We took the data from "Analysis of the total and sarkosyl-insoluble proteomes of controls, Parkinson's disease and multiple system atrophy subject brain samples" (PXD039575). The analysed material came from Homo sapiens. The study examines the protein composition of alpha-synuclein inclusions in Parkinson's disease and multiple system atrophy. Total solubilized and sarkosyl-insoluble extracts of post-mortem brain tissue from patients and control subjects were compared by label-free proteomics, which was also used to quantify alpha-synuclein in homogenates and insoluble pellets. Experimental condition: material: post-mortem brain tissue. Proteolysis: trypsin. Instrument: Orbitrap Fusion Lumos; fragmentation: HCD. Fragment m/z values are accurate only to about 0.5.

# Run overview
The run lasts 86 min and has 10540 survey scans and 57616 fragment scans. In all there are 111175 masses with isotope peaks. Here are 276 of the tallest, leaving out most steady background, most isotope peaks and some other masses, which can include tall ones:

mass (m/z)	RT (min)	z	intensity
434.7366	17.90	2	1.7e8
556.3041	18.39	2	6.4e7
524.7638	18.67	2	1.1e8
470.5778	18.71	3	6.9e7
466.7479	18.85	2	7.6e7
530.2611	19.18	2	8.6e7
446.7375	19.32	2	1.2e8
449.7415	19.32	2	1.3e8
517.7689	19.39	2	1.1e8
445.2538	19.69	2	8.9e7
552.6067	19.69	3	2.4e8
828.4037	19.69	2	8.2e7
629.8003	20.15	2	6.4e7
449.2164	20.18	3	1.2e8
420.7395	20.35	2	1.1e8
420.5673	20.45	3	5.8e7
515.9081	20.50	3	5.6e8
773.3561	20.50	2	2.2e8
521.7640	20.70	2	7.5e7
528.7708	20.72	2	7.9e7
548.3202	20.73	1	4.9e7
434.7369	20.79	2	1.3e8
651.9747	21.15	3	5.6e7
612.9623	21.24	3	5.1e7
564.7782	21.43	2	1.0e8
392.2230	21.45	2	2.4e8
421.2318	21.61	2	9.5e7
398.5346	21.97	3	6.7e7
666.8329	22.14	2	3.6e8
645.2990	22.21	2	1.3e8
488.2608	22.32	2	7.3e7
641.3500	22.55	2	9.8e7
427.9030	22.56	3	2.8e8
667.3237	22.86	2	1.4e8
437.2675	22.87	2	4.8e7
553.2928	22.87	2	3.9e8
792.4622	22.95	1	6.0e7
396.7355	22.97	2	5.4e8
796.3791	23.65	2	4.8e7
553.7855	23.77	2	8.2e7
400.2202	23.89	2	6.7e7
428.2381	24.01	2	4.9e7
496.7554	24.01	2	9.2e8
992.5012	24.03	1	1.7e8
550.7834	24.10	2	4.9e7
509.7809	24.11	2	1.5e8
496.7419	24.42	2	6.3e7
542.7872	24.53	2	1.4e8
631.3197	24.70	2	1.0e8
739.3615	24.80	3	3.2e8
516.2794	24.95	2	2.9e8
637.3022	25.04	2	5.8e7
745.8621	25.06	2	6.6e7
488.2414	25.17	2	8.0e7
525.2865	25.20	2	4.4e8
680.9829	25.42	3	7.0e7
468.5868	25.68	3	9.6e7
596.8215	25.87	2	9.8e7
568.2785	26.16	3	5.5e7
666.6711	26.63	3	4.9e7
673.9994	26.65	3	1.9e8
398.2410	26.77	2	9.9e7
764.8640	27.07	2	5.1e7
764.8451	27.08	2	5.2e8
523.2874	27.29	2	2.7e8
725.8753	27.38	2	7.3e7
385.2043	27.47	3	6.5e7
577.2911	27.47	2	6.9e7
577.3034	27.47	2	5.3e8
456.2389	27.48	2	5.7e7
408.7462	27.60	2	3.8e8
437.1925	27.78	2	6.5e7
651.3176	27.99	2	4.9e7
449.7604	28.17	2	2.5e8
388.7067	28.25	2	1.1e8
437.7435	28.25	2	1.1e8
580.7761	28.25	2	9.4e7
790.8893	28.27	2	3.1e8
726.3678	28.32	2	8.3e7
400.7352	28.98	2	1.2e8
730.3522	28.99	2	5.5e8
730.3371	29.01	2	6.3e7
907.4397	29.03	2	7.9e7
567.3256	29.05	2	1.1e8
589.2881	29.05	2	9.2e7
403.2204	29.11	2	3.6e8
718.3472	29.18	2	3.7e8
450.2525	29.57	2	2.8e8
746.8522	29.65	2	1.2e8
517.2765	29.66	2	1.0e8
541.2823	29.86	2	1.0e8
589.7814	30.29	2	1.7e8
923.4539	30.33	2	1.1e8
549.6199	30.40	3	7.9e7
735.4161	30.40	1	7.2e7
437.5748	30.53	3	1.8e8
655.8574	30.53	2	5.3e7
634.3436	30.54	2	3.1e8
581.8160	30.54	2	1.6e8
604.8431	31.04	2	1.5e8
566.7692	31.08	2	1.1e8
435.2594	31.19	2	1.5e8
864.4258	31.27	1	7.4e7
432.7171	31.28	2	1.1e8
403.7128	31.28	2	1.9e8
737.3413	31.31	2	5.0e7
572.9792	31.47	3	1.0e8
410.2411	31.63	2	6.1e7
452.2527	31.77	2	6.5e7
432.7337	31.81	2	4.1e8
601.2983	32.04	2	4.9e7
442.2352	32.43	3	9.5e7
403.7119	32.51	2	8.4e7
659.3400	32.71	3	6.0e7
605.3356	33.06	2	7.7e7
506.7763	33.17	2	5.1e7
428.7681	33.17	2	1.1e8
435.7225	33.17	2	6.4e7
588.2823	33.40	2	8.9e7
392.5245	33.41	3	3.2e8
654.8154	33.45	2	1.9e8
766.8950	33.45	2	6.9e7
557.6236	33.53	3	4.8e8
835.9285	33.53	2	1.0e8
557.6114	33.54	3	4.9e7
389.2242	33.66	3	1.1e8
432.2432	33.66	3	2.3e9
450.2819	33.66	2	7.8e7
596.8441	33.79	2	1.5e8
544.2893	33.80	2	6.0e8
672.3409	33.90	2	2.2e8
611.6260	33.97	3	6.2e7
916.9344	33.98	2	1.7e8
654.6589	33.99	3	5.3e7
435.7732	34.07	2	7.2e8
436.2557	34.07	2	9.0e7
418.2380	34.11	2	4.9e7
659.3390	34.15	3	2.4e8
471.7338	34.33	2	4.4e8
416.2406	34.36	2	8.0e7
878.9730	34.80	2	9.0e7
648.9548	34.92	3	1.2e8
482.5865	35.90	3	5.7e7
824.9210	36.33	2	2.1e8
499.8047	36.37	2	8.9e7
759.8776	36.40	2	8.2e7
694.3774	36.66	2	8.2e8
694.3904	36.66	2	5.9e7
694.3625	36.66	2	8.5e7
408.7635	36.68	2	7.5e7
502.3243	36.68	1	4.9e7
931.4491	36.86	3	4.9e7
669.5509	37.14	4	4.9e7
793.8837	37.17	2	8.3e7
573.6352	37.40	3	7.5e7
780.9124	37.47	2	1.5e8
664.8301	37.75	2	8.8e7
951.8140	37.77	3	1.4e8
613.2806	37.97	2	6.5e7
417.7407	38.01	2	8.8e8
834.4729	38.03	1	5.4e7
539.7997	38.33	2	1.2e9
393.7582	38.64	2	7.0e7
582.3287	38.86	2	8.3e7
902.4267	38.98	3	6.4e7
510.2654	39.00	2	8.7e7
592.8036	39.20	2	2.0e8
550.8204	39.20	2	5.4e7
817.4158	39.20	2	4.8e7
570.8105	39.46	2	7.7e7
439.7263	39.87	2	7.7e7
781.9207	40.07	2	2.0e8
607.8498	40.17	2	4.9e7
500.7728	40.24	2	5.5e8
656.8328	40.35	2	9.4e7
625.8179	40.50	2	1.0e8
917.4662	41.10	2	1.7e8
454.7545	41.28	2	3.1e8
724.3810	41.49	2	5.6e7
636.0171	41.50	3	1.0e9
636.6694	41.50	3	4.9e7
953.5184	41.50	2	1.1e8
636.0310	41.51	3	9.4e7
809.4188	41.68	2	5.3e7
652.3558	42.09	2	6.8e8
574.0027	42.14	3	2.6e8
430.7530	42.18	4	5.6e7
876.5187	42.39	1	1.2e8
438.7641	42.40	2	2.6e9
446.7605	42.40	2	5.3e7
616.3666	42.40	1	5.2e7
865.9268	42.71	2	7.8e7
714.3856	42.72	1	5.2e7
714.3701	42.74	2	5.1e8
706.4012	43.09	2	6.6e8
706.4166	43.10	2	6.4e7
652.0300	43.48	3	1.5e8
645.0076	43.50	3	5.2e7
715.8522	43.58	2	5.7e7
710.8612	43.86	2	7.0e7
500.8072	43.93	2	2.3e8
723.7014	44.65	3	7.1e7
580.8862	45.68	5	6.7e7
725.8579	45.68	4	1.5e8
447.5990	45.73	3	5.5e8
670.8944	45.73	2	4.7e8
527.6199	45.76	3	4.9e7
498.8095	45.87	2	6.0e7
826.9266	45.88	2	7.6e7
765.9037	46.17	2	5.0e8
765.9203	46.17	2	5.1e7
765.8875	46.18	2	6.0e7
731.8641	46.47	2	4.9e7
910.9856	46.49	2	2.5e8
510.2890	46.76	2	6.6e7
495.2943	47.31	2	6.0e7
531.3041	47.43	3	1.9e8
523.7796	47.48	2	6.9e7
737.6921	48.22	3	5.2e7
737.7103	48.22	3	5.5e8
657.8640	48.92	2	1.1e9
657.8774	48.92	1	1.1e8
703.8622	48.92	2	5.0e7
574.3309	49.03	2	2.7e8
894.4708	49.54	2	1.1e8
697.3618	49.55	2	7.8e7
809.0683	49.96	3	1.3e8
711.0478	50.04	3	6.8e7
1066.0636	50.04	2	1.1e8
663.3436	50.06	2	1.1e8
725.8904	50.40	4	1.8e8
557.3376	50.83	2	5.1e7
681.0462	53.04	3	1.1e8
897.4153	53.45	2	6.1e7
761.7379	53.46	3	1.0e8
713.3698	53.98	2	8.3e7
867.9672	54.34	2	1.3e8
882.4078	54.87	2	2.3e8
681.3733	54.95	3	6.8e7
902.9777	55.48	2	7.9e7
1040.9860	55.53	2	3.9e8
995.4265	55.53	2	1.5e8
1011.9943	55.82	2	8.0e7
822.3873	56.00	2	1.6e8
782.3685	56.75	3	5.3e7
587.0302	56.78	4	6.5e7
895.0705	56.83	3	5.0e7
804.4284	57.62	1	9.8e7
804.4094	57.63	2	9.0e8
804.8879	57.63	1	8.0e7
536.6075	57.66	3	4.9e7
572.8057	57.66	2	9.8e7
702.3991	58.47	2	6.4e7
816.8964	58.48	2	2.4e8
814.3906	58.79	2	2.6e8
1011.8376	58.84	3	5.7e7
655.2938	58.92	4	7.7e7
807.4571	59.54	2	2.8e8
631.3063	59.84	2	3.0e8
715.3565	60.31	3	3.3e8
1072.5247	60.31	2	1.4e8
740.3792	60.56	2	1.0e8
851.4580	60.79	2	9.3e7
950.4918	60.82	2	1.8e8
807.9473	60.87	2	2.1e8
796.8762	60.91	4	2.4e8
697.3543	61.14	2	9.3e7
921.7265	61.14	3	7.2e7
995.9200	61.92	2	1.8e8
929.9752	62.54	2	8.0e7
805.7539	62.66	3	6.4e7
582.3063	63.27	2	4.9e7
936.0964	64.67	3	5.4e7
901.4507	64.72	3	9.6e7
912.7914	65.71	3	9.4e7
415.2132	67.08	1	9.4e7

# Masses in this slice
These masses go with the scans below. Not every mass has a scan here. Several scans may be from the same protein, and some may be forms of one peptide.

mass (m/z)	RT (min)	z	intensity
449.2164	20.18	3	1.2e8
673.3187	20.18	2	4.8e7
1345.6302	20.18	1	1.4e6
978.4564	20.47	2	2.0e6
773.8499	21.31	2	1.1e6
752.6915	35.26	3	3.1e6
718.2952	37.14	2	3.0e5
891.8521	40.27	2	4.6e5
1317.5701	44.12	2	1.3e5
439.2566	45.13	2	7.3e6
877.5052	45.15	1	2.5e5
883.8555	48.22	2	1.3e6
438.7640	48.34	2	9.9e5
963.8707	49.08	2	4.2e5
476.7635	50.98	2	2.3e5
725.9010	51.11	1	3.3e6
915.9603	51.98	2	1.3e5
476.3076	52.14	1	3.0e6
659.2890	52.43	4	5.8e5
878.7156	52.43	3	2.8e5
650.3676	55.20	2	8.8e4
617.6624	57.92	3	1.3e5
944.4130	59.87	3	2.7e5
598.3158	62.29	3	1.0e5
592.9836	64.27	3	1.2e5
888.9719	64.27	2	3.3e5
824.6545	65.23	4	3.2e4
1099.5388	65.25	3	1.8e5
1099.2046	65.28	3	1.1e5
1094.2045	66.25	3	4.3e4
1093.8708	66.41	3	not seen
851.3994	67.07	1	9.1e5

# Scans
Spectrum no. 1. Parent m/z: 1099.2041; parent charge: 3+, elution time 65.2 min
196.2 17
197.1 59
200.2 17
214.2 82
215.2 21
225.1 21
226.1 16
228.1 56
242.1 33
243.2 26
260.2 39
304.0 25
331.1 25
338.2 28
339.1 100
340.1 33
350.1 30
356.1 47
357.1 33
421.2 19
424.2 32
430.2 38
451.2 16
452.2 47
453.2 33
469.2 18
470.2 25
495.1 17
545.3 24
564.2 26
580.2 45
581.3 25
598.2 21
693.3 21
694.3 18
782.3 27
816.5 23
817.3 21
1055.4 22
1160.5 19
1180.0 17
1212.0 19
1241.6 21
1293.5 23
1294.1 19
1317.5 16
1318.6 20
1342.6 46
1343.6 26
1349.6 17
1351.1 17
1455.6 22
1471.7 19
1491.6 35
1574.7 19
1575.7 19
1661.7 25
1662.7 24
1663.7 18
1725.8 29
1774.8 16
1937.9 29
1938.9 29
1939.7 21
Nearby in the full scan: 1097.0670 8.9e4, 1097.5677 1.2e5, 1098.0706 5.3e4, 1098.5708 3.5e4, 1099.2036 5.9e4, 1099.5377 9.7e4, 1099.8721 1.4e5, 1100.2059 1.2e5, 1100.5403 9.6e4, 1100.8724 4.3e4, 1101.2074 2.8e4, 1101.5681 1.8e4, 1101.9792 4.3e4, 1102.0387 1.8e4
Proposed peptide: QINLELYASYVYLSM[+15.9949]SYYFDRDDVALK
Conf.: firm
Not ruled out: none found
Source protein: Ferritin heavy chain (FTH1, P02794)
Identified fragments: 260.2 is y2 | 331.1 is y3 | 430.2 is y4 | 545.3 is y5 | 816.5 is y7 | 1241.6 is y10 | 1491.6 is y12 | 1725.8 is y14 | 1212.0 is y20²⁺ | 1293.5 is y21²⁺ | 1349.6 is y22²⁺ | 242.1 is b2 | 356.1 is b3 | 469.2 is b4 | 598.2 is b5 | 1318.6 is b21²⁺ | 225.1 is b2-NH3 | 338.2 is b3-H2O | 339.1 is b3-NH3 | 451.2 is b4-H2O | 452.2 is b4-NH3 | 580.2 is b5-H2O | 693.3 is b6-H2O | 214.2 is a2

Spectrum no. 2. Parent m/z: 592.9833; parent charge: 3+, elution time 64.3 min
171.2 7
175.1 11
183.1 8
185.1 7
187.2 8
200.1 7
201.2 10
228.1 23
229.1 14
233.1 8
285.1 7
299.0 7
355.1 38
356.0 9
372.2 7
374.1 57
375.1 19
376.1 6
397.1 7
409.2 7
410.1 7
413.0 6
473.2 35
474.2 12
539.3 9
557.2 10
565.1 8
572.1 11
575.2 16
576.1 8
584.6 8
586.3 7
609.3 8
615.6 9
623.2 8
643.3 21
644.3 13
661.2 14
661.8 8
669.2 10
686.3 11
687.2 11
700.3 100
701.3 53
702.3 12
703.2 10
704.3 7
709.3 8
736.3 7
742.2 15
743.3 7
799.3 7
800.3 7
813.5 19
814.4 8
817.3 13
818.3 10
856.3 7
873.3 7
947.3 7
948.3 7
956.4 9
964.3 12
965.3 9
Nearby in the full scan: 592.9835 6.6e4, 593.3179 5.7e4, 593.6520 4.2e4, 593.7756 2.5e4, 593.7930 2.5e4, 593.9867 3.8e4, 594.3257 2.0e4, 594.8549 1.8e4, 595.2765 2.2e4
Proposed peptide: LNLDTEMFIGGLVGAAR
Conf.: firm
Not ruled out: none found
Source protein: Contactin-associated protein 1 (CNTNAP1, P78357)
Identified fragments: 175.1 is y1 | 374.1 is y4 | 473.2 is y5 | 586.3 is y6 | 643.3 is y7 | 700.3 is y8 | 813.5 is y9 | 661.2 is y13²⁺ | 228.1 is b2 | 557.2 is b5 | 686.3 is b6 | 817.3 is b7 | 964.3 is b8 | 299.0 is y3-H2O | 669.2 is b6-NH3 | 799.3 is b7-H2O | 800.3 is b7-NH3 | 947.3 is b8-NH3 | 200.1 is a2 | 539.3 is b5-H2O or b9²⁺ | 375.1 is y4 13C | 474.2 is y5 13C | 701.3 is y8 13C | 814.4 is y9 13C | 965.3 is b8 13C

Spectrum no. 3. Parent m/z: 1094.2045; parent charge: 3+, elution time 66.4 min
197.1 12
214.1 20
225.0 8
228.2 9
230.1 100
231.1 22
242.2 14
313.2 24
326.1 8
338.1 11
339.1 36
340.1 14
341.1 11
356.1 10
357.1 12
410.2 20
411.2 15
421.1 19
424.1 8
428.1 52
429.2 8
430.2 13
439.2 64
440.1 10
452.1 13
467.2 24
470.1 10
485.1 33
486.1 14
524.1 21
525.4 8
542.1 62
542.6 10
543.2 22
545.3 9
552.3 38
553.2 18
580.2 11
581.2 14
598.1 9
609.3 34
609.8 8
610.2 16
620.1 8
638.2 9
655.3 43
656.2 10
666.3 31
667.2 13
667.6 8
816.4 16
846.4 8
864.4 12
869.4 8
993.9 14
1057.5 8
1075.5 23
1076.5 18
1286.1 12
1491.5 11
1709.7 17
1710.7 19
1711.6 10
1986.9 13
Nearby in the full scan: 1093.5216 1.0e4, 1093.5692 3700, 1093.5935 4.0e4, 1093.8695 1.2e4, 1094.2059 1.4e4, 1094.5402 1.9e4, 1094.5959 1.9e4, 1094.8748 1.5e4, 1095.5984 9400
Proposed peptide: QINLELYASYVYLSMSYYFDRDDVALK as its M+1 isotope
Conf.: tentative
Not ruled out: none found
Source protein: Ferritin heavy chain (FTH1, P02794), if the peptide is right
Identified fragments: 430.2 is y4 | 545.3 is y5 | 816.4 is y7 | 1491.5 is y12 | 1709.7 is y14 | 993.9 is y16²⁺ | 242.2 is b2 | 356.1 is b3 | 313.2 is y3-H2O | 338.1 is b3-H2O | 339.1 is b3-NH3 | 580.2 is b5-H2O | 581.2 is b5-NH3 | 214.1 is a2 | 846.4 is y14-H2O²⁺ or a7 | 1710.7 is y14 13C

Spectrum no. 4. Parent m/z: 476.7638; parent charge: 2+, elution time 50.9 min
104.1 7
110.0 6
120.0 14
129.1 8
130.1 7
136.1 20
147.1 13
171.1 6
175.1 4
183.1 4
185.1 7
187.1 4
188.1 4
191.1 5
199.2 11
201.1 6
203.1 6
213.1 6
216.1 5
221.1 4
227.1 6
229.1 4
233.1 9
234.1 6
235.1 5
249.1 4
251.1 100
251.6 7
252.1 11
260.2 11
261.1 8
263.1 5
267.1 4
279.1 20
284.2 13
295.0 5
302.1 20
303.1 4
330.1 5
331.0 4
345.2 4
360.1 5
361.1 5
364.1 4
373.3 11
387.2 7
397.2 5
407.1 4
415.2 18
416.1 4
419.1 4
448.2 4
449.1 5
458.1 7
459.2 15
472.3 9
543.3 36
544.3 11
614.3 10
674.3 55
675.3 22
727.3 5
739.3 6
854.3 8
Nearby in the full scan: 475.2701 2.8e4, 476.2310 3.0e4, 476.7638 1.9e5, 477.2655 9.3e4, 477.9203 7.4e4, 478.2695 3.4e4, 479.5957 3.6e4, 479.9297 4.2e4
Proposed peptide: DYMAVLIK
Conf.: firm
Not ruled out: none found
Source protein: Contactin-associated protein 1 (CNTNAP1, P78357)
Identified fragments: 147.1 is y1 | 260.2 is y2 | 373.3 is y3 | 472.3 is y4 | 543.3 is y5 | 674.3 is y6 | 279.1 is b2 | 129.1 is y1-H2O | 251.1 is a2 | 104.1 is Imm-M | 136.1 is Imm-Y | 544.3 is y5 13C | 675.3 is y6 13C

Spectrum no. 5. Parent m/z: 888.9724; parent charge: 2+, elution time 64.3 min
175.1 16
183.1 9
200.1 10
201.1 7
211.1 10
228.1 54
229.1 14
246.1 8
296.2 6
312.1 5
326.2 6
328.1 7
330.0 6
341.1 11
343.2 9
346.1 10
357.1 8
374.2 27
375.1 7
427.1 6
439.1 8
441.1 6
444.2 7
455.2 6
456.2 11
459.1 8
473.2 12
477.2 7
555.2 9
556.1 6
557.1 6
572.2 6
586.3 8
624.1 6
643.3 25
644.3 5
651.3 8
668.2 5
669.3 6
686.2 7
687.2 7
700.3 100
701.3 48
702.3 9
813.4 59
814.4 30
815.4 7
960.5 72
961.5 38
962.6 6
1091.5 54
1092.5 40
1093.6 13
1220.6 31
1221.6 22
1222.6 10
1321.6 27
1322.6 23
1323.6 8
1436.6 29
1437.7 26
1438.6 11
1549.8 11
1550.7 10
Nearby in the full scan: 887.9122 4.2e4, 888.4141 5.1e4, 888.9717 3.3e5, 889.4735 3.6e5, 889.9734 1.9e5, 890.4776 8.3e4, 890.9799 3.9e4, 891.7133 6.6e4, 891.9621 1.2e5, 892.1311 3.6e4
Same neutral mass as scan 2, in a different charge state and at about the same time. The peaks in common include scan 2's b6, y1, y4, y5, y6, y7, y8 and y9.
Proposed peptide: LNLDTEMFIGGLVGAAR
Conf.: firm
Not ruled out: none found
Source protein: Contactin-associated protein 1 (CNTNAP1, P78357)
Identified fragments: 175.1 is y1 | 246.1 is y2 | 374.2 is y4 | 473.2 is y5 | 586.3 is y6 | 643.3 is y7 | 700.3 is y8 | 813.4 is y9 | 960.5 is y10 | 1091.5 is y11 | 1220.6 is y12 | 1321.6 is y13 | 1436.6 is y14 | 1549.8 is y15 | 341.1 is b3 | 456.2 is b4 | 557.1 is b5 | 686.2 is b6 | 357.1 is y4-NH3 | 455.2 is y5-H2O | 211.1 is b2-NH3 | 439.1 is b4-NH3 | 668.2 is b6-H2O | 669.3 is b6-NH3 | 200.1 is a2 | 228.1 is b2 or y2-H2O | 375.1 is y4 13C | 644.3 is y7 13C | 701.3 is y8 13C | 814.4 is y9 13C | 961.5 is y10 13C | 1092.5 is y11 13C | 1221.6 is y12 13C | 1322.6 is y13 13C | 1437.7 is y14 13C | 1550.7 is y15 13C

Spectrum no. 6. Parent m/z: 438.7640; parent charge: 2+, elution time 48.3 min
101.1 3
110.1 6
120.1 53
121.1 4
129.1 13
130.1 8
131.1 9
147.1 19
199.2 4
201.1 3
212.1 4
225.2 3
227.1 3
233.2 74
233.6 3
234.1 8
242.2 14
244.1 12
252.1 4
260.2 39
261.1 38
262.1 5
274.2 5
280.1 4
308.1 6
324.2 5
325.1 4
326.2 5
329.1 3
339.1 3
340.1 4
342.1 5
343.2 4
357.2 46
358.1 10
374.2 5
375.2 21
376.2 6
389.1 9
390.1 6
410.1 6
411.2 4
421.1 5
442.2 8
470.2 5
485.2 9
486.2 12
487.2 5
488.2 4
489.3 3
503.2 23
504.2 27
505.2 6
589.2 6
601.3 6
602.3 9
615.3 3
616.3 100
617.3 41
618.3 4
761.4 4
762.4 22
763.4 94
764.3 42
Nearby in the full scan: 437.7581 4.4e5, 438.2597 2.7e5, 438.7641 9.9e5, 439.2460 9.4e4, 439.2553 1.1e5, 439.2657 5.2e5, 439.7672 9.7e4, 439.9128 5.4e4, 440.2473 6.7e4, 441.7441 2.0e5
Proposed peptide: IFLQDIK
Conf.: firm
Not ruled out: none found
Source protein: Ferritin heavy chain (FTH1, P02794)
Identified fragments: 147.1 is y1 | 260.2 is y2 | 375.2 is y3 | 503.2 is y4 | 252.1 is y4²⁺ | 616.3 is y5 | 763.4 is y6 | 374.2 is b3 | 129.1 is y1-H2O | 242.2 is y2-H2O | 486.2 is y4-NH3 | 244.1 is b2-NH3 | 233.2 is a2 | 485.2 is b4-NH3 or y4-H2O | 120.1 is Imm-F | 376.2 is y3 13C | 487.2 is y4-NH3 13C | 764.3 is y6 13C

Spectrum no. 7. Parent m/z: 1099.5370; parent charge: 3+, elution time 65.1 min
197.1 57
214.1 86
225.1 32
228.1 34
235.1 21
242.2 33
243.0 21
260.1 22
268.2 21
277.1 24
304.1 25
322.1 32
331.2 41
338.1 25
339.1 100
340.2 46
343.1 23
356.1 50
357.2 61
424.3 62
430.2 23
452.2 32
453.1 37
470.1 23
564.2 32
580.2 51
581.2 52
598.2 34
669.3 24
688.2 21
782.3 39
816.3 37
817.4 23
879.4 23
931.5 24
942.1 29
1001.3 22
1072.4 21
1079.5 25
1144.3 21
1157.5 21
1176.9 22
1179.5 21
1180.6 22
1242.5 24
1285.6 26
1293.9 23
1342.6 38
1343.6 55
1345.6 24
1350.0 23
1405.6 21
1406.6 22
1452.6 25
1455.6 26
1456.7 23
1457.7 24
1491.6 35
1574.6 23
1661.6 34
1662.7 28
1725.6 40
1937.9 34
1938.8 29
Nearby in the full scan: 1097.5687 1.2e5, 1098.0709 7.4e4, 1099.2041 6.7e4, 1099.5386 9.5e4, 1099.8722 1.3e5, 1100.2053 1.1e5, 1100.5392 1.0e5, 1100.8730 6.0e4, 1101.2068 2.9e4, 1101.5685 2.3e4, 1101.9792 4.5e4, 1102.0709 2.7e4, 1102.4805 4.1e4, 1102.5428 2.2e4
Proposed peptide: QINLELYASYVYLSM[+15.9949]SYYFDRDDVALK as its M+1 isotope
Conf.: fair
Not ruled out: Q[+0.9840]INLELYASYVYLSM[+15.9949]SYYFDRDDVALK - speculative
The 1 Da shift has two readings: isotope or deamidation.
Source protein: Ferritin heavy chain (FTH1, P02794)
Identified fragments for the leading candidate: 260.1 is y2 | 331.2 is y3 | 430.2 is y4 | 816.3 is y7 | 931.5 is y8 | 1491.6 is y12 | 1725.6 is y14 | 1001.3 is y16²⁺ | 1350.0 is y22²⁺ | 356.1 is b3 | 235.1 is b4²⁺ | 598.2 is b5 | 1457.7 is b12 | 225.1 is b2-NH3 | 338.1 is b3-H2O | 339.1 is b3-NH3 | 452.2 is b4-NH3 | 580.2 is b5-H2O | 581.2 is b5-NH3 | 214.1 is a2 | 242.2 is b2 or y2-H2O | 1405.6 is y23-NH3²⁺ or y23-H2O²⁺ | 817.4 is y7 13C

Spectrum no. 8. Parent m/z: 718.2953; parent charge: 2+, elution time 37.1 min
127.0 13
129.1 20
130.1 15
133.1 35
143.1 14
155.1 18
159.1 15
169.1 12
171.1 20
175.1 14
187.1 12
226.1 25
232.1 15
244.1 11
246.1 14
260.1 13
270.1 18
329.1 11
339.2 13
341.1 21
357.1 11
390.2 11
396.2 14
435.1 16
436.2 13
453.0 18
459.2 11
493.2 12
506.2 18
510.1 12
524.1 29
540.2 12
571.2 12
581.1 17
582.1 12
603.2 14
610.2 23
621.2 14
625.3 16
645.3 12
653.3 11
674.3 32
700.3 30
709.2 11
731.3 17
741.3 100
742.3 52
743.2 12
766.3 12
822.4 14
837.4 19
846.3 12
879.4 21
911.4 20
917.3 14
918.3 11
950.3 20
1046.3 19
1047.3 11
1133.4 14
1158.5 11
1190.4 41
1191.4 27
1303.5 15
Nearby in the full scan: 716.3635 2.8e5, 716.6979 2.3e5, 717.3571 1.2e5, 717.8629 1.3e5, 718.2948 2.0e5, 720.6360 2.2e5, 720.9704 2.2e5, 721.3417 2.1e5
Proposed peptide: KPDC[+57.0215]DDWESGLN
Conf.: firm
Not ruled out: none found
Source protein: Ferritin heavy chain (FTH1, P02794)
Identified fragments: 133.1 is y1 | 246.1 is y2 | 390.2 is y4 | 226.1 is b2 | 341.1 is b3 | 731.3 is b6 | 917.3 is b7 | 1046.3 is b8 | 1133.4 is b9 | 1190.4 is b10 | 1303.5 is b11 | 709.2 is precursor-H2O²⁺ | 159.1 is Imm-W | 1047.3 is b8 13C | 1191.4 is b10 13C

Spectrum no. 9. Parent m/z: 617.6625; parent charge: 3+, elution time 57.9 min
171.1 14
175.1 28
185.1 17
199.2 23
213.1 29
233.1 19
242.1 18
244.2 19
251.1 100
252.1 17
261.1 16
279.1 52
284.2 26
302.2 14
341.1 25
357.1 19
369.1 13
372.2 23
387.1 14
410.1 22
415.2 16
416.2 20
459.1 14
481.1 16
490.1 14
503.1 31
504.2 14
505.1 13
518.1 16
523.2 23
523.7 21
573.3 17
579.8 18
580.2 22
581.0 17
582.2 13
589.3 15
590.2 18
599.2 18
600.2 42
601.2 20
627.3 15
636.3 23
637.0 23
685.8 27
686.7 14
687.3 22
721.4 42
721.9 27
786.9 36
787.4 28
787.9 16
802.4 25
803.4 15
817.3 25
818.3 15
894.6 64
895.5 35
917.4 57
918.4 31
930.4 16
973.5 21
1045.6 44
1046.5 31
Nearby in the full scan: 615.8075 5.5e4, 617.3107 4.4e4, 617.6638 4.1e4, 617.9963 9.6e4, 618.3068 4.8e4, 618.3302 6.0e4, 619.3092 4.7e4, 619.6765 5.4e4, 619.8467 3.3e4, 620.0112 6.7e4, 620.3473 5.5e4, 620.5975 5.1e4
Proposed peptide: DYMAVLIKDDGTLQLR
Conf.: firm
Not ruled out: none found
Source protein: Contactin-associated protein 1 (CNTNAP1, P78357)
Identified fragments: 175.1 is y1 | 416.2 is y3 | 687.3 is y6 | 802.4 is y7 | 917.4 is y8 | 1045.6 is y9 | 523.2 is y9²⁺ | 636.3 is y11²⁺ | 721.4 is y13²⁺ | 786.9 is y14²⁺ | 279.1 is b2 | 410.1 is b3 | 481.1 is b4 | 580.2 is b5 | 251.1 is a2 | 803.4 is y7 13C | 918.4 is y8 13C | 1046.5 is y9 13C

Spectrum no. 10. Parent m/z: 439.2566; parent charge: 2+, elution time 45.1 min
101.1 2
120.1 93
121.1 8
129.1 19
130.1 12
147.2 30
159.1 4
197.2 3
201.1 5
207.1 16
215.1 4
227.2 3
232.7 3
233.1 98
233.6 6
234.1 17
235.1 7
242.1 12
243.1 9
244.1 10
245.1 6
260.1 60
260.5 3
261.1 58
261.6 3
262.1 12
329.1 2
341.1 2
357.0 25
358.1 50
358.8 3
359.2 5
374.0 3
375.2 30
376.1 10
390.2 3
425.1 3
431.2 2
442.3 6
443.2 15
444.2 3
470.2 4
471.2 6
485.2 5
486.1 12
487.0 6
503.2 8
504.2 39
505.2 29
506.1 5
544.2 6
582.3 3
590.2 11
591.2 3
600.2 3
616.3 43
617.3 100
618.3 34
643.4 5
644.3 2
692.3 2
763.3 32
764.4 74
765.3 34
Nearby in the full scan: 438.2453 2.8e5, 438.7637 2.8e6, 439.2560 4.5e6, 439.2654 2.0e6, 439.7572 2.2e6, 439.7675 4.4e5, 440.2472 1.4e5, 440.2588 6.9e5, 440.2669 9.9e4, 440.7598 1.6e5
Relative to scan 6, this peptide measures about 0.99 Da heavier. Recurring here: that scan's y1, y2 and y3.
Proposed peptide: IFLQ[+0.9840]DIK
Conf.: firm
Not ruled out: none found
Source protein: Ferritin heavy chain (FTH1, P02794)
Identified fragments: 147.2 is y1 | 260.1 is y2 | 375.2 is y3 | 504.2 is y4 | 617.3 is y5 | 764.4 is y6 | 503.2 is b4 | 129.1 is y1-H2O | 242.1 is y2-H2O | 358.1 is y3-NH3 | 485.2 is b4-H2O | 233.1 is a2 | 486.1 is b4-NH3 or y4-H2O | 120.1 is Imm-F | 376.1 is y3 13C | 765.3 is y6 13C

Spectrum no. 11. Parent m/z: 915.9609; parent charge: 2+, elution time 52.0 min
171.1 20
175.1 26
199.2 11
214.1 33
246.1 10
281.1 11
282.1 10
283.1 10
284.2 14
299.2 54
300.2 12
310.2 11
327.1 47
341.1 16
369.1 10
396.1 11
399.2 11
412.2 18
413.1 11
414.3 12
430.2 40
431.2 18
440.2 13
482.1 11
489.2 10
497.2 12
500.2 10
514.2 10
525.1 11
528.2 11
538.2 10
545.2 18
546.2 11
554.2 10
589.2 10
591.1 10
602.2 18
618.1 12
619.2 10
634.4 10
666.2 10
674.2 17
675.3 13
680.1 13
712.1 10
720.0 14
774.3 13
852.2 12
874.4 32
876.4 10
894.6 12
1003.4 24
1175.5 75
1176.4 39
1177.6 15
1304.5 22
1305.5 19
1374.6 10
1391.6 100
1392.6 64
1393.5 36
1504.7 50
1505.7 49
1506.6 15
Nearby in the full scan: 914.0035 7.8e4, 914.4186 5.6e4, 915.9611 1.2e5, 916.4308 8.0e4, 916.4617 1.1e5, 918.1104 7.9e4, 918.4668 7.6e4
Proposed peptide: GVGIISEGN[+0.9840]ETVEDIAAR
Conf.: good
Not ruled out: none found
Source protein: Sodium/potassium-transporting ATPase subunit alpha-3 (ATP1A3, P13637) (or a close relative)
Identified fragments: 175.1 is y1 | 246.1 is y2 | 430.2 is y4 | 545.2 is y5 | 674.2 is y6 | 874.4 is y8 | 1003.4 is y9 | 1175.5 is y11 | 1304.5 is y12 | 1391.6 is y13 | 1504.7 is y14 | 214.1 is b3 | 327.1 is b4 | 440.2 is b5 | 528.2 is y5-NH3 | 1374.6 is y13-NH3 | 299.2 is y3-H2O or a4 | 412.2 is a5 or y4-H2O | 1176.4 is y11 13C | 1305.5 is y12 13C | 1392.6 is y13 13C | 1505.7 is y14 13C

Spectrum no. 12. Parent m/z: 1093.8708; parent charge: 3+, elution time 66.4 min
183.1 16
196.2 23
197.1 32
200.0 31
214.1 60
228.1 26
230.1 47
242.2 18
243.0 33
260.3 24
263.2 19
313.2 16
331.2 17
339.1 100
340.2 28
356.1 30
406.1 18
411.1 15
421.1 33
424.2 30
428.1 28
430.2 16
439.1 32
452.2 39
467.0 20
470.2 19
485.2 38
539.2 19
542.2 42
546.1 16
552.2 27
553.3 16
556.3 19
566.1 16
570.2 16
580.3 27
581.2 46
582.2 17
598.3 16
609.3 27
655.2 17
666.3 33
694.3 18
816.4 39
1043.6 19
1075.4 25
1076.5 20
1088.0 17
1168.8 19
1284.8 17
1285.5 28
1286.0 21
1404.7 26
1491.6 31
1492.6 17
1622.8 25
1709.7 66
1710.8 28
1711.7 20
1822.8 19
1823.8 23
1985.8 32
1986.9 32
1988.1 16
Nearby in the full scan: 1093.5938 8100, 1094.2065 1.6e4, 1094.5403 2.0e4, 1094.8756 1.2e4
Against scan 1, this peptide measures about 16.00 Da lighter. Shared peaks include that scan's b3, b5, y2, y3, y4, y7 and y12. Moved by the same mass, divided by the ion's charge: scan 1's y14 to 1709.7, y21²⁺ to 1285.5.
Proposed peptide: QINLELYASYVYLSMSYYFDRDDVALK
Conf.: firm
Not ruled out: none found
Source protein: Ferritin heavy chain (FTH1, P02794)
Identified fragments: 260.3 is y2 | 331.2 is y3 | 430.2 is y4 | 816.4 is y7 | 1404.7 is y11 | 1491.6 is y12 | 1622.8 is y13 | 1709.7 is y14 | 1822.8 is y15 | 1985.8 is y16 | 1285.5 is y21²⁺ | 356.1 is b3 | 598.3 is b5 | 313.2 is y3-H2O | 339.1 is b3-NH3 | 452.2 is b4-NH3 | 580.3 is b5-H2O | 694.3 is b6-NH3 | 214.1 is a2 | 242.2 is b2 or y2-H2O | 1088.0 is precursor-H2O³⁺ | 1492.6 is y12 13C | 1710.8 is y14 13C | 1823.8 is y15 13C | 1986.9 is y16 13C

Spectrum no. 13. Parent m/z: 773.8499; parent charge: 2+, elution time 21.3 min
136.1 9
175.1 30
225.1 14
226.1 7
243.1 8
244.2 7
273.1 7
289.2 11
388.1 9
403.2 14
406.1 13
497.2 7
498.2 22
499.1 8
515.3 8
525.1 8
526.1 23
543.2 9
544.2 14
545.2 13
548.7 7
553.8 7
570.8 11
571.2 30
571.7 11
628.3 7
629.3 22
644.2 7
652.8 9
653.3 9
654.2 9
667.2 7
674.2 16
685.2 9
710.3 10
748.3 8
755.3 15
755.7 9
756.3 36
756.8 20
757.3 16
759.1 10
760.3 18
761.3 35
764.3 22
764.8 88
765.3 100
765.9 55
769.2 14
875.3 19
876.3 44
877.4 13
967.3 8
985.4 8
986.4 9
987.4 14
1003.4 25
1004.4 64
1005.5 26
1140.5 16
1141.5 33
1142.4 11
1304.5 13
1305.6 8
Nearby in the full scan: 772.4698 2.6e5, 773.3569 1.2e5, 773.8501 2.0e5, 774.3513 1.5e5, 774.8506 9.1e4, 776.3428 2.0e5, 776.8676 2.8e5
Proposed peptide: QNYHQDSEAAIN[+0.9840]R
Conf.: fair
Not ruled out: none found
Source protein: Ferritin heavy chain (FTH1, P02794), if the peptide is right
Identified fragments: 175.1 is y1 | 403.2 is y3 | 674.2 is y6 | 761.3 is y7 | 876.3 is y8 | 1004.4 is y9 | 1141.5 is y10 | 571.2 is y10²⁺ | 1304.5 is y11 | 652.8 is y11²⁺ | 243.1 is b2 | 406.1 is b3 | 543.2 is b4 | 629.3 is b11²⁺ | 273.1 is y2-NH3 | 986.4 is y9-H2O | 987.4 is y9-NH3 | 225.1 is b2-H2O | 388.1 is b3-H2O | 525.1 is b4-H2O | 526.1 is b4-NH3 | 653.3 is b5-H2O | 654.2 is b5-NH3 | 769.2 is b6-NH3 | 985.4 is b8-NH3 | 515.3 is a4 | 764.8 is precursor-H2O²⁺ | 136.1 is Imm-Y | 877.4 is y8 13C | 1005.5 is y9 13C | 1142.4 is y10 13C | 1305.6 is y11 13C

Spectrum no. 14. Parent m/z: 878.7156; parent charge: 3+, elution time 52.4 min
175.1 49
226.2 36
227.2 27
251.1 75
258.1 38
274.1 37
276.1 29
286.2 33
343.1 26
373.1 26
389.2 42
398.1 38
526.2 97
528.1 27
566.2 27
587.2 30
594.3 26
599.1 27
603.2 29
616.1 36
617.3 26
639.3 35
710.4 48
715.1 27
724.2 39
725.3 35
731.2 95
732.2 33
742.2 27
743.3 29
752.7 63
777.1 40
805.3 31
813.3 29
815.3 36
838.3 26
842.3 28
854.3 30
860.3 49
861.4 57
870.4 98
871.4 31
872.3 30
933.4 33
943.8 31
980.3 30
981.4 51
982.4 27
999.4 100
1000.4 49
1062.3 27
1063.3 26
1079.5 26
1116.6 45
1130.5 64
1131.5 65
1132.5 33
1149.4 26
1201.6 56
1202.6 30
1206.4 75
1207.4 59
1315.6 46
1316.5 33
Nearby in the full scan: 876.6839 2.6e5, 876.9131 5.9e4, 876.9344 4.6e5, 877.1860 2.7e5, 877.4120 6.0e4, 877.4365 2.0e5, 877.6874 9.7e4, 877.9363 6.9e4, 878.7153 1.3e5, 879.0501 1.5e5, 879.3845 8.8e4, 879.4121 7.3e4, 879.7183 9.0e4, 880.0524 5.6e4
Proposed peptide: KPDC[+57.0215]DDW[+15.9949]ESGLNAMEC[+57.0215]ALHLEK
Conf.: good
Not ruled out: none found
Source protein: Ferritin heavy chain (FTH1, P02794)
Identified fragments: 276.1 is y2 | 389.2 is y3 | 526.2 is y4 | 639.3 is y5 | 710.4 is y6 | 870.4 is y7 | 999.4 is y8 | 1130.5 is y9 | 1201.6 is y10 | 1315.6 is y11 | 715.1 is y12²⁺ | 743.3 is y13²⁺ | 226.2 is b2 | 251.1 is b4²⁺ | 616.1 is b5 | 731.2 is b6 | 933.4 is b7 | 1062.3 is b8 | 1149.4 is b9 | 1206.4 is b10 | 752.7 is b13²⁺ | 842.3 is y15-H2O²⁺ | 566.2 is b9-H2O²⁺ or y9²⁺ | 732.2 is b6 13C | 871.4 is y7 13C | 1000.4 is y8 13C | 1202.6 is y10 13C | 1207.4 is b10 13C | 1316.5 is y11 13C

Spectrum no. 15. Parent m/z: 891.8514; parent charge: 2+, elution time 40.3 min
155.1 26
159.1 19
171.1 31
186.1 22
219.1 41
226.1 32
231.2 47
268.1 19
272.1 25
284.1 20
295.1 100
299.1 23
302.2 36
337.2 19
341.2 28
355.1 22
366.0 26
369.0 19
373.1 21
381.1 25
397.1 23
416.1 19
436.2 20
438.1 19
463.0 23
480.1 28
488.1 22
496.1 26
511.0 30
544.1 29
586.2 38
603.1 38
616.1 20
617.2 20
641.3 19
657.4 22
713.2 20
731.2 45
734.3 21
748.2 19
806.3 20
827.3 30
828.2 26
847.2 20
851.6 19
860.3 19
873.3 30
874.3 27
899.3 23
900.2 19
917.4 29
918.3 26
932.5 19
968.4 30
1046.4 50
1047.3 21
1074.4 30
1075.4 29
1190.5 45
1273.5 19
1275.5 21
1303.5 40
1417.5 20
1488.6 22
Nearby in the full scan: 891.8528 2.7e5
Compared with scan 14, this peptide measures about 851.44 Da lighter. The peaks in common include scan 14's b2, b5 and b6.
Proposed peptide: KPDC[+57.0215]DDWESGLNAM[+15.9949]E
Conf.: firm
Not ruled out: none found
Source protein: Ferritin heavy chain (FTH1, P02794)
Identified fragments: 295.1 is y2 | 366.0 is y3 | 480.1 is y4 | 226.1 is b2 | 341.2 is b3 | 616.1 is b5 | 731.2 is b6 | 917.4 is b7 | 1046.4 is b8 | 1190.5 is b10 | 1303.5 is b11 | 1417.5 is b12 | 1488.6 is b13 | 463.0 is y4-NH3 | 713.2 is b6-H2O | 899.3 is b7-H2O | 1275.5 is a11 | 159.1 is Imm-W | 1047.3 is b8 13C

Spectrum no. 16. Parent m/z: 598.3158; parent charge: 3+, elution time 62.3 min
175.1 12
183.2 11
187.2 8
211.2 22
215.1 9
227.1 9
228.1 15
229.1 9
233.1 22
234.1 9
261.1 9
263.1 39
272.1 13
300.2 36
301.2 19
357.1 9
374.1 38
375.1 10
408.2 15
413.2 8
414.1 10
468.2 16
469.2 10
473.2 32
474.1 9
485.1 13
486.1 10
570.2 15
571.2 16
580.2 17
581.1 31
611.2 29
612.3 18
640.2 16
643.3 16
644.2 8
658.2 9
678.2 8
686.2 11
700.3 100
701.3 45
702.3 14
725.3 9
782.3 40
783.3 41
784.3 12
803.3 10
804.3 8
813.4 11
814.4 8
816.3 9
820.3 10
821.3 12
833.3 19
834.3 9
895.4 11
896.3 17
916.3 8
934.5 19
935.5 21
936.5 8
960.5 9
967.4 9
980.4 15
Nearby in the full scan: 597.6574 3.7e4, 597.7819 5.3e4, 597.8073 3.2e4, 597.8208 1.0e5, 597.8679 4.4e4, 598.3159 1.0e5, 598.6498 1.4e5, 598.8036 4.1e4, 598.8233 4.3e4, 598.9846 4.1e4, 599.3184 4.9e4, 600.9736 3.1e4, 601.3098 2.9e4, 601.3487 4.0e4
Relative to scan 5, this peptide measures about 16.00 Da heavier. The peaks in common include scan 5's b6, y1, y4, y5, y7, y8, y9 and y10.
Proposed peptide: LNLDTEM[+15.9949]FIGGLVGAAR
Conf.: firm
Not ruled out: none found
Source protein: Contactin-associated protein 1 (CNTNAP1, P78357)
Identified fragments: 175.1 is y1 | 374.1 is y4 | 473.2 is y5 | 643.3 is y7 | 700.3 is y8 | 813.4 is y9 | 960.5 is y10 | 783.3 is y15²⁺ | 228.1 is b2 | 686.2 is b6 | 833.3 is b7 | 980.4 is b8 | 357.1 is y4-NH3 | 816.3 is b7-NH3 | 375.1 is y4 13C | 474.1 is y5 13C | 644.2 is y7 13C | 701.3 is y8 13C | 834.3 is b7 13C

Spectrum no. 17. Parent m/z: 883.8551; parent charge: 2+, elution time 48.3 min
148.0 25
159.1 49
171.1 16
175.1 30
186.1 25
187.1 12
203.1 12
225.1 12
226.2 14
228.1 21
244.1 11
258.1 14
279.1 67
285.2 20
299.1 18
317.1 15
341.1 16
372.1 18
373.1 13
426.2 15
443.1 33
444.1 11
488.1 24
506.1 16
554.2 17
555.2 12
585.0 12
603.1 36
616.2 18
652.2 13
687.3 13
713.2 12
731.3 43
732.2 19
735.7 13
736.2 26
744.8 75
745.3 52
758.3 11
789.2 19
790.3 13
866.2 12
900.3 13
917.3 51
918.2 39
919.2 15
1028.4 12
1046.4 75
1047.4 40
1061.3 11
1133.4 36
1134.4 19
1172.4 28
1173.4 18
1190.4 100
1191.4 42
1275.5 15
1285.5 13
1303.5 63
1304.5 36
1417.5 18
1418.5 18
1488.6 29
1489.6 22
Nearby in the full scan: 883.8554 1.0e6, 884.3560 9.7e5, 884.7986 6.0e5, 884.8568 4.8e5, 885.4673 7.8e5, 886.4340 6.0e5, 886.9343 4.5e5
Against scan 15, this peptide measures about 15.99 Da lighter. The peaks in common include scan 15's b5, b6, b7, b8, b10, b11, b12 and b13. Moved by the same mass: scan 15's y2 to 279.1.
Proposed peptide: KPDC[+57.0215]DDWESGLNAME
Conf.: firm
Not ruled out: none found
Source protein: Ferritin heavy chain (FTH1, P02794)
Identified fragments: 148.0 is y1 | 279.1 is y2 | 226.2 is b2 | 341.1 is b3 | 616.2 is b5 | 731.3 is b6 | 917.3 is b7 | 1046.4 is b8 | 1133.4 is b9 | 1190.4 is b10 | 1303.5 is b11 | 652.2 is b11²⁺ | 1417.5 is b12 | 1488.6 is b13 | 744.8 is b13²⁺ | 713.2 is b6-H2O | 900.3 is b7-NH3 | 1028.4 is b8-H2O | 1172.4 is b10-H2O | 1285.5 is b11-H2O | 159.1 is Imm-W | 732.2 is b6 13C | 1047.4 is b8 13C | 1191.4 is b10 13C | 1304.5 is b11 13C | 1418.5 is b12 13C | 1489.6 is b13 13C

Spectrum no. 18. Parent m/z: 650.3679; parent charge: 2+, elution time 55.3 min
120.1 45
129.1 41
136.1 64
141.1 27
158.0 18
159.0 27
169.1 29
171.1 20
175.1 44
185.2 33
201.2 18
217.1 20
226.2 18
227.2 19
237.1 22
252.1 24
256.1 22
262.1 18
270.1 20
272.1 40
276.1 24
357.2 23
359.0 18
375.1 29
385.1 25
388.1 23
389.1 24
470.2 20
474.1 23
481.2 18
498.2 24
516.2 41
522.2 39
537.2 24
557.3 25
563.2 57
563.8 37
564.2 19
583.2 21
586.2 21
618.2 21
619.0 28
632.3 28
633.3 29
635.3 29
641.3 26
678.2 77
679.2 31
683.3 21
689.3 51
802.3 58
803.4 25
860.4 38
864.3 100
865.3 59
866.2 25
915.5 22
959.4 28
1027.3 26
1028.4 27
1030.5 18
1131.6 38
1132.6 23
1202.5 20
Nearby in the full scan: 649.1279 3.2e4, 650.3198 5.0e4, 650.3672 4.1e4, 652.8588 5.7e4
Proposed peptide: PASELLASGVLSR
Conf.: firm
Not ruled out: none found
Source protein: Plectin (PLEC, Q15149)
Identified fragments: 175.1 is y1 | 262.1 is y2 | 375.1 is y3 | 618.2 is y6 | 689.3 is y7 | 802.3 is y8 | 915.5 is y9 | 1131.6 is y11 | 1202.5 is y12 | 169.1 is b2 | 256.1 is b3 | 385.1 is b4 | 498.2 is b5 | 158.0 is y1-NH3 | 141.1 is a2 | 470.2 is a5 | 357.2 is y3-H2O or a4 | 641.3 is precursor-H2O²⁺ | 803.4 is y8 13C | 1132.6 is y11 13C

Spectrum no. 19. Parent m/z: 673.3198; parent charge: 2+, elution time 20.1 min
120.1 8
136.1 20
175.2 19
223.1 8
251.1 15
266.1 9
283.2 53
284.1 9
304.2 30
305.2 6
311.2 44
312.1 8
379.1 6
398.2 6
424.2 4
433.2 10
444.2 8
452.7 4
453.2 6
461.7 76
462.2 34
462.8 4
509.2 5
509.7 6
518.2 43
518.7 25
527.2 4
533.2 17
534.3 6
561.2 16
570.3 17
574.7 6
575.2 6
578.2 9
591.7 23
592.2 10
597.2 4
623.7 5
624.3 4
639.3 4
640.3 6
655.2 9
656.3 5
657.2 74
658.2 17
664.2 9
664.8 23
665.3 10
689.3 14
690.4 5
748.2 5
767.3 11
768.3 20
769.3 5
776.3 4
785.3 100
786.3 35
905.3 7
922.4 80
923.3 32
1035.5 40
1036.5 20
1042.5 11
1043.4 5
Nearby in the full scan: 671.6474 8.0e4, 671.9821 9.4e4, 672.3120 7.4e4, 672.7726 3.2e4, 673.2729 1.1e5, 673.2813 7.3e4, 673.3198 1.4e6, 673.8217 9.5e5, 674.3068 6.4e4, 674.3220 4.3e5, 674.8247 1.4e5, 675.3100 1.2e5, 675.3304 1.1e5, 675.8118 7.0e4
Proposed peptide: YFLHQSHEER
Conf.: firm
Not ruled out: none found
Source protein: Ferritin heavy chain (FTH1, P02794)
Identified fragments: 175.2 is y1 | 304.2 is y2 | 433.2 is y3 | 570.3 is y4 | 657.2 is y5 | 785.3 is y6 | 922.4 is y7 | 461.7 is y7²⁺ | 1035.5 is y8 | 518.2 is y8²⁺ | 591.7 is y9²⁺ | 311.2 is b2 | 424.2 is b3 | 561.2 is b4 | 689.3 is b5 | 776.3 is b6 | 1042.5 is b8 | 639.3 is y5-H2O | 640.3 is y5-NH3 | 767.3 is y6-H2O | 768.3 is y6-NH3 | 905.3 is y7-NH3 | 452.7 is y7-H2O²⁺ | 509.2 is y8-H2O²⁺ | 283.2 is a2 | 533.2 is a4 | 664.2 is precursor-H2O²⁺ | 665.3 is precursor-NH3²⁺ | 120.1 is Imm-F | 658.2 is y5 13C | 690.4 is b5 13C | 769.3 is y6-NH3 13C | 786.3 is y6 13C | 923.3 is y7 13C | 1036.5 is y8 13C | 1043.4 is b8 13C

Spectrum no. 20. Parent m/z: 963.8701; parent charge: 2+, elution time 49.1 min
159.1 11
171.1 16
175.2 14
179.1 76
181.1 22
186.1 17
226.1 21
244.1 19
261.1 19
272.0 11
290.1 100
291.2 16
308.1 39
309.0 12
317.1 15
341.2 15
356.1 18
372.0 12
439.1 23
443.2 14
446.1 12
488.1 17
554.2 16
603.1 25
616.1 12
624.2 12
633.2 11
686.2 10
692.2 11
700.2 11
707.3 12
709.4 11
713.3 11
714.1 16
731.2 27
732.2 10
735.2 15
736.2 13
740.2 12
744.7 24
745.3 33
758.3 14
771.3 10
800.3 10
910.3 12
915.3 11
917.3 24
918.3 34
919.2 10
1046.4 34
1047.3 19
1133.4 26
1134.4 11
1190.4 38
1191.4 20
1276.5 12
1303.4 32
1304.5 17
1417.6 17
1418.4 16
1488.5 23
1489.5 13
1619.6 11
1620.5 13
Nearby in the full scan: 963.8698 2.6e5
Relative to scan 17, the neutral mass is about 160.03 Da heavier. The peaks in common include scan 17's b7, b8, b9, b10, b11, b12, b13 and b13²⁺. Moved by the same mass: that scan's y1 to 308.1 (y2 here), y2 to 439.1 (y3 here).
Proposed peptide: KPDC[+57.0215]DDWESGLNAMEC[+57.0215]
Conf.: firm
Not ruled out: none found
Source protein: Ferritin heavy chain (FTH1, P02794)
Identified fragments: 179.1 is y1 | 308.1 is y2 | 439.1 is y3 | 624.2 is y5 | 226.1 is b2 | 341.2 is b3 | 616.1 is b5 | 731.2 is b6 | 917.3 is b7 | 1046.4 is b8 | 1133.4 is b9 | 1190.4 is b10 | 1303.4 is b11 | 1417.6 is b12 | 709.4 is b12²⁺ | 1488.5 is b13 | 745.3 is b13²⁺ | 1619.6 is b14 | 290.1 is y2-H2O | 713.3 is b6-H2O | 714.1 is b6-NH3 | 159.1 is Imm-W | 732.2 is b6 13C | 1047.3 is b8 13C | 1134.4 is b9 13C | 1191.4 is b10 13C | 1304.5 is b11 13C | 1418.4 is b12 13C | 1489.5 is b13 13C | 1620.5 is b14 13C

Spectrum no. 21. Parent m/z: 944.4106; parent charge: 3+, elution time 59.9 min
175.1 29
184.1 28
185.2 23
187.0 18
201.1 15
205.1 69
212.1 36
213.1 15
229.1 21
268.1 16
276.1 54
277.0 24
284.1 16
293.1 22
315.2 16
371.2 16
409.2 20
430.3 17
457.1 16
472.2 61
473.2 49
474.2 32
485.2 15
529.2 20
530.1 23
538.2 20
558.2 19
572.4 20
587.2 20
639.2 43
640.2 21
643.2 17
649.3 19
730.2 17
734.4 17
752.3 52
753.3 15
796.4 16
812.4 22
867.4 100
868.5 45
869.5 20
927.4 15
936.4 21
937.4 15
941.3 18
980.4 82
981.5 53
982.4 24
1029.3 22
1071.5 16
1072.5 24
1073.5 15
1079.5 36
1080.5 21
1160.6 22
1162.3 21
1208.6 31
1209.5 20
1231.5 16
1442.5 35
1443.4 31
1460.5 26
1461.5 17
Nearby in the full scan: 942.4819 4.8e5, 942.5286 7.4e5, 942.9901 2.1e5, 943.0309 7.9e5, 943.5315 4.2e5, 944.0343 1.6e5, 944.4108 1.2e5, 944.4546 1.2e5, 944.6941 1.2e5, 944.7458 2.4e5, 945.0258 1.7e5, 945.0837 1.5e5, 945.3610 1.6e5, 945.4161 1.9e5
Proposed peptide: NPPPQDYESDDDSYEVLDLTEYAR
Conf.: firm
Not ruled out: none found
Source protein: FUN14 domain-containing protein 1 (FUNDC1, Q8IVP5)
Identified fragments: 175.1 is y1 | 409.2 is y3 | 205.1 is y3²⁺ | 538.2 is y4 | 639.2 is y5 | 752.3 is y6 | 867.4 is y7 | 980.4 is y8 | 1079.5 is y9 | 1208.6 is y10 | 212.1 is b2 | 649.3 is b6 | 941.3 is b8 | 572.4 is b10²⁺ | 1460.5 is b13 | 229.1 is y2-NH3 | 734.4 is y6-H2O | 1442.5 is b13-H2O | 184.1 is a2 | 812.4 is b7 or b14²⁺ | 640.2 is y5 13C | 753.3 is y6 13C | 868.5 is y7 13C | 981.5 is y8 13C | 1080.5 is y9 13C | 1209.5 is y10 13C | 1443.4 is b13-H2O 13C | 1461.5 is b13 13C

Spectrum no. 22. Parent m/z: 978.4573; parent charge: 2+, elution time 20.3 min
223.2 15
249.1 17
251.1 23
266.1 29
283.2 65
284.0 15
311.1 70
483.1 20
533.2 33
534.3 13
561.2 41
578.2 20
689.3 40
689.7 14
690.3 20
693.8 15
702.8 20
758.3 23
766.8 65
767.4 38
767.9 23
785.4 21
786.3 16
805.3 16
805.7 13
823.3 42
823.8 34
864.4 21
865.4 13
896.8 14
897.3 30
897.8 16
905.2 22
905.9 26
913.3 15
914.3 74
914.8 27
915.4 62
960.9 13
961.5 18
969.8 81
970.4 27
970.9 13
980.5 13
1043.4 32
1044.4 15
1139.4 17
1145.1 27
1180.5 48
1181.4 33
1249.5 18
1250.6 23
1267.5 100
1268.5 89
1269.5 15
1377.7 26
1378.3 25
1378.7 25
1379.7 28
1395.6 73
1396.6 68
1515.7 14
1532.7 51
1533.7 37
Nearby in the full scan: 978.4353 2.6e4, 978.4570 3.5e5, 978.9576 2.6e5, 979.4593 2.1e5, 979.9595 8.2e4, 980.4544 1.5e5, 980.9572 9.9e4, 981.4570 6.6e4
Relative to scan 19, this peptide measures about 610.28 Da heavier. Shared peaks include that scan's b2, b4 and b5. Shifted by that mass: that scan's y1 to 785.4 (y6 here), y2 to 914.3 (y7 here), y3 to 1043.4 (y8 here), y4 to 1180.5 (y9 here), y5 to 1267.5 (y10 here).
Proposed peptide: YFLHQSHEEREH[+15.9949]AEK
Conf.: fair
Not ruled out: none found
Source protein: Ferritin heavy chain (FTH1, P02794), if the peptide is right
Identified fragments: 785.4 is y6 | 914.3 is y7 | 1043.4 is y8 | 1180.5 is y9 | 1267.5 is y10 | 1395.6 is y11 | 1532.7 is y12 | 766.8 is y12²⁺ | 823.3 is y13²⁺ | 311.1 is b2 | 561.2 is b4 | 689.3 is b5 | 913.3 is b7 | 805.3 is b12²⁺ | 483.1 is y4-NH3 | 1249.5 is y10-H2O | 1515.7 is y12-NH3 | 758.3 is b6-H2O | 283.2 is a2 | 533.2 is a4 | 897.3 is y14²⁺ or y7-NH3 | 969.8 is precursor-H2O²⁺ | 1044.4 is y8 13C | 1181.4 is y9 13C | 1268.5 is y10 13C | 1396.6 is y11 13C | 1533.7 is y12 13C

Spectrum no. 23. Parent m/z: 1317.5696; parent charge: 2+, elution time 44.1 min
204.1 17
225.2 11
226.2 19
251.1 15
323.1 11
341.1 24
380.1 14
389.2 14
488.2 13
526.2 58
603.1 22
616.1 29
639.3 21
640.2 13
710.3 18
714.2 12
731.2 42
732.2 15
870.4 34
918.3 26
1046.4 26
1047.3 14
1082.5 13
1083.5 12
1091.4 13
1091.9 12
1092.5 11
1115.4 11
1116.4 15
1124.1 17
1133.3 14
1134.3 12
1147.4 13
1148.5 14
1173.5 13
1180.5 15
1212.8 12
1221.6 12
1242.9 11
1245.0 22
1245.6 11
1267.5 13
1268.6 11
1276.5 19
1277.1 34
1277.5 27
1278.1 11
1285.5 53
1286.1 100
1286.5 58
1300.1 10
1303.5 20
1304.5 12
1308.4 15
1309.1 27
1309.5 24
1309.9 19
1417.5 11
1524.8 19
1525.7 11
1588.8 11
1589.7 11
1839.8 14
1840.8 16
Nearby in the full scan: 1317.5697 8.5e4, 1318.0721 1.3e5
Same neutral mass as scan 14, at another charge, but 8 min earlier. A modification may sit on another residue here, which would move the fragments between the two sites. Recurring here: that scan's b2, b5, b6, y3, y4, y5, y6 and y7.
Proposed peptide: KPDC[+57.0215]DDWESGLNAM[+15.9949]EC[+57.0215]ALHLEK
Conf.: firm
Not ruled out: none found
Source protein: Ferritin heavy chain (FTH1, P02794)
Identified fragments: 389.2 is y3 | 526.2 is y4 | 639.3 is y5 | 710.3 is y6 | 870.4 is y7 | 1588.8 is y14 | 1147.4 is y19²⁺ | 226.2 is b2 | 341.1 is b3 | 616.1 is b5 | 731.2 is b6 | 1046.4 is b8 | 1133.3 is b9 | 1303.5 is b11 | 1417.5 is b12 | 323.1 is b3-H2O | 714.2 is b6-NH3 | 1115.4 is b9-H2O | 1116.4 is b9-NH3 | 1173.5 is b10-NH3 | 1285.5 is b11-H2O | 1286.5 is b11-NH3 | 1308.4 is precursor-H2O²⁺ | 732.2 is b6 13C | 1047.3 is b8 13C | 1134.3 is b9 13C | 1304.5 is b11 13C | 1589.7 is y14 13C

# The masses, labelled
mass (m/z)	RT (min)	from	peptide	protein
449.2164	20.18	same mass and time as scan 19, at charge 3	YFLHQSHEER	FTH1
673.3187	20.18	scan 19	YFLHQSHEER	FTH1
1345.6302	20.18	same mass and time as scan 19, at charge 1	YFLHQSHEER	FTH1
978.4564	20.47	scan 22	YFLHQSHEEREH[+15.9949]AEK (uncertain)	FTH1, if the peptide is right
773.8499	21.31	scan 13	QNYHQDSEAAIN[+0.9840]R (uncertain)	FTH1, if the peptide is right
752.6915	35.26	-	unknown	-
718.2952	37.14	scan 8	KPDC[+57.0215]DDWESGLN	FTH1
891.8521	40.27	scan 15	KPDC[+57.0215]DDWESGLNAM[+15.9949]E	FTH1
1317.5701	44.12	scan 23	KPDC[+57.0215]DDWESGLNAM[+15.9949]EC[+57.0215]ALHLEK	FTH1
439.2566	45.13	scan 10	IFLQ[+0.9840]DIK	FTH1
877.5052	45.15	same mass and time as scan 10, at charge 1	IFLQ[+0.9840]DIK	FTH1
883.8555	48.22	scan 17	KPDC[+57.0215]DDWESGLNAME	FTH1
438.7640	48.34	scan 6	IFLQDIK	FTH1
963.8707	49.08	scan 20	KPDC[+57.0215]DDWESGLNAMEC[+57.0215]	FTH1
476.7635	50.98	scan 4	DYMAVLIK	CNTNAP1
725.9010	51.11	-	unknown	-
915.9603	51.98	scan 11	GVGIISEGN[+0.9840]ETVEDIAAR	ATP1A3 (or a close relative)
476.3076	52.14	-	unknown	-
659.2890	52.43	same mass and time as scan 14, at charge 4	KPDC[+57.0215]DDW[+15.9949]ESGLNAMEC[+57.0215]ALHLEK	FTH1
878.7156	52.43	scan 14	KPDC[+57.0215]DDW[+15.9949]ESGLNAMEC[+57.0215]ALHLEK	FTH1
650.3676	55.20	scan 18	PASELLASGVLSR	PLEC
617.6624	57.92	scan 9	DYMAVLIKDDGTLQLR	CNTNAP1
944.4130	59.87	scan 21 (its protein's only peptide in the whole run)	NPPPQDYESDDDSYEVLDLTEYAR	FUNDC1 (rests on one peptide)
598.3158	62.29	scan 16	LNLDTEM[+15.9949]FIGGLVGAAR	CNTNAP1
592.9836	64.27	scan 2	LNLDTEMFIGGLVGAAR	CNTNAP1
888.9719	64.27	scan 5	LNLDTEMFIGGLVGAAR	CNTNAP1
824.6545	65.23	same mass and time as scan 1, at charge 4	QINLELYASYVYLSM[+15.9949]SYYFDRDDVALK	FTH1
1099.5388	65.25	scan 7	QINLELYASYVYLSM[+15.9949]SYYFDRDDVALK as its M+1 isotope (uncertain)	FTH1
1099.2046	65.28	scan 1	QINLELYASYVYLSM[+15.9949]SYYFDRDDVALK	FTH1
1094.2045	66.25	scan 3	QINLELYASYVYLSMSYYFDRDDVALK as its M+1 isotope (only a guess)	FTH1, if the peptide is right
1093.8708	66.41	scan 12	QINLELYASYVYLSMSYYFDRDDVALK	FTH1
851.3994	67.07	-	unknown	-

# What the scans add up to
- Scans 1, 6, 7, 8, 10, 12, 14, 15, 17, 19, 20 and 23: 7 peptides of Ferritin heavy chain (FTH1, P02794). These scans cover residues 24-50, 55-64 and 81-109 of its 183 residues. Scans 3, 13 and 22 may belong here too.
- Scans 2, 4, 5, 9 and 16: 3 peptides of Contactin-associated protein 1 (CNTNAP1, P78357). These scans cover residues 295-311 and 1106-1121 of its 1384 residues.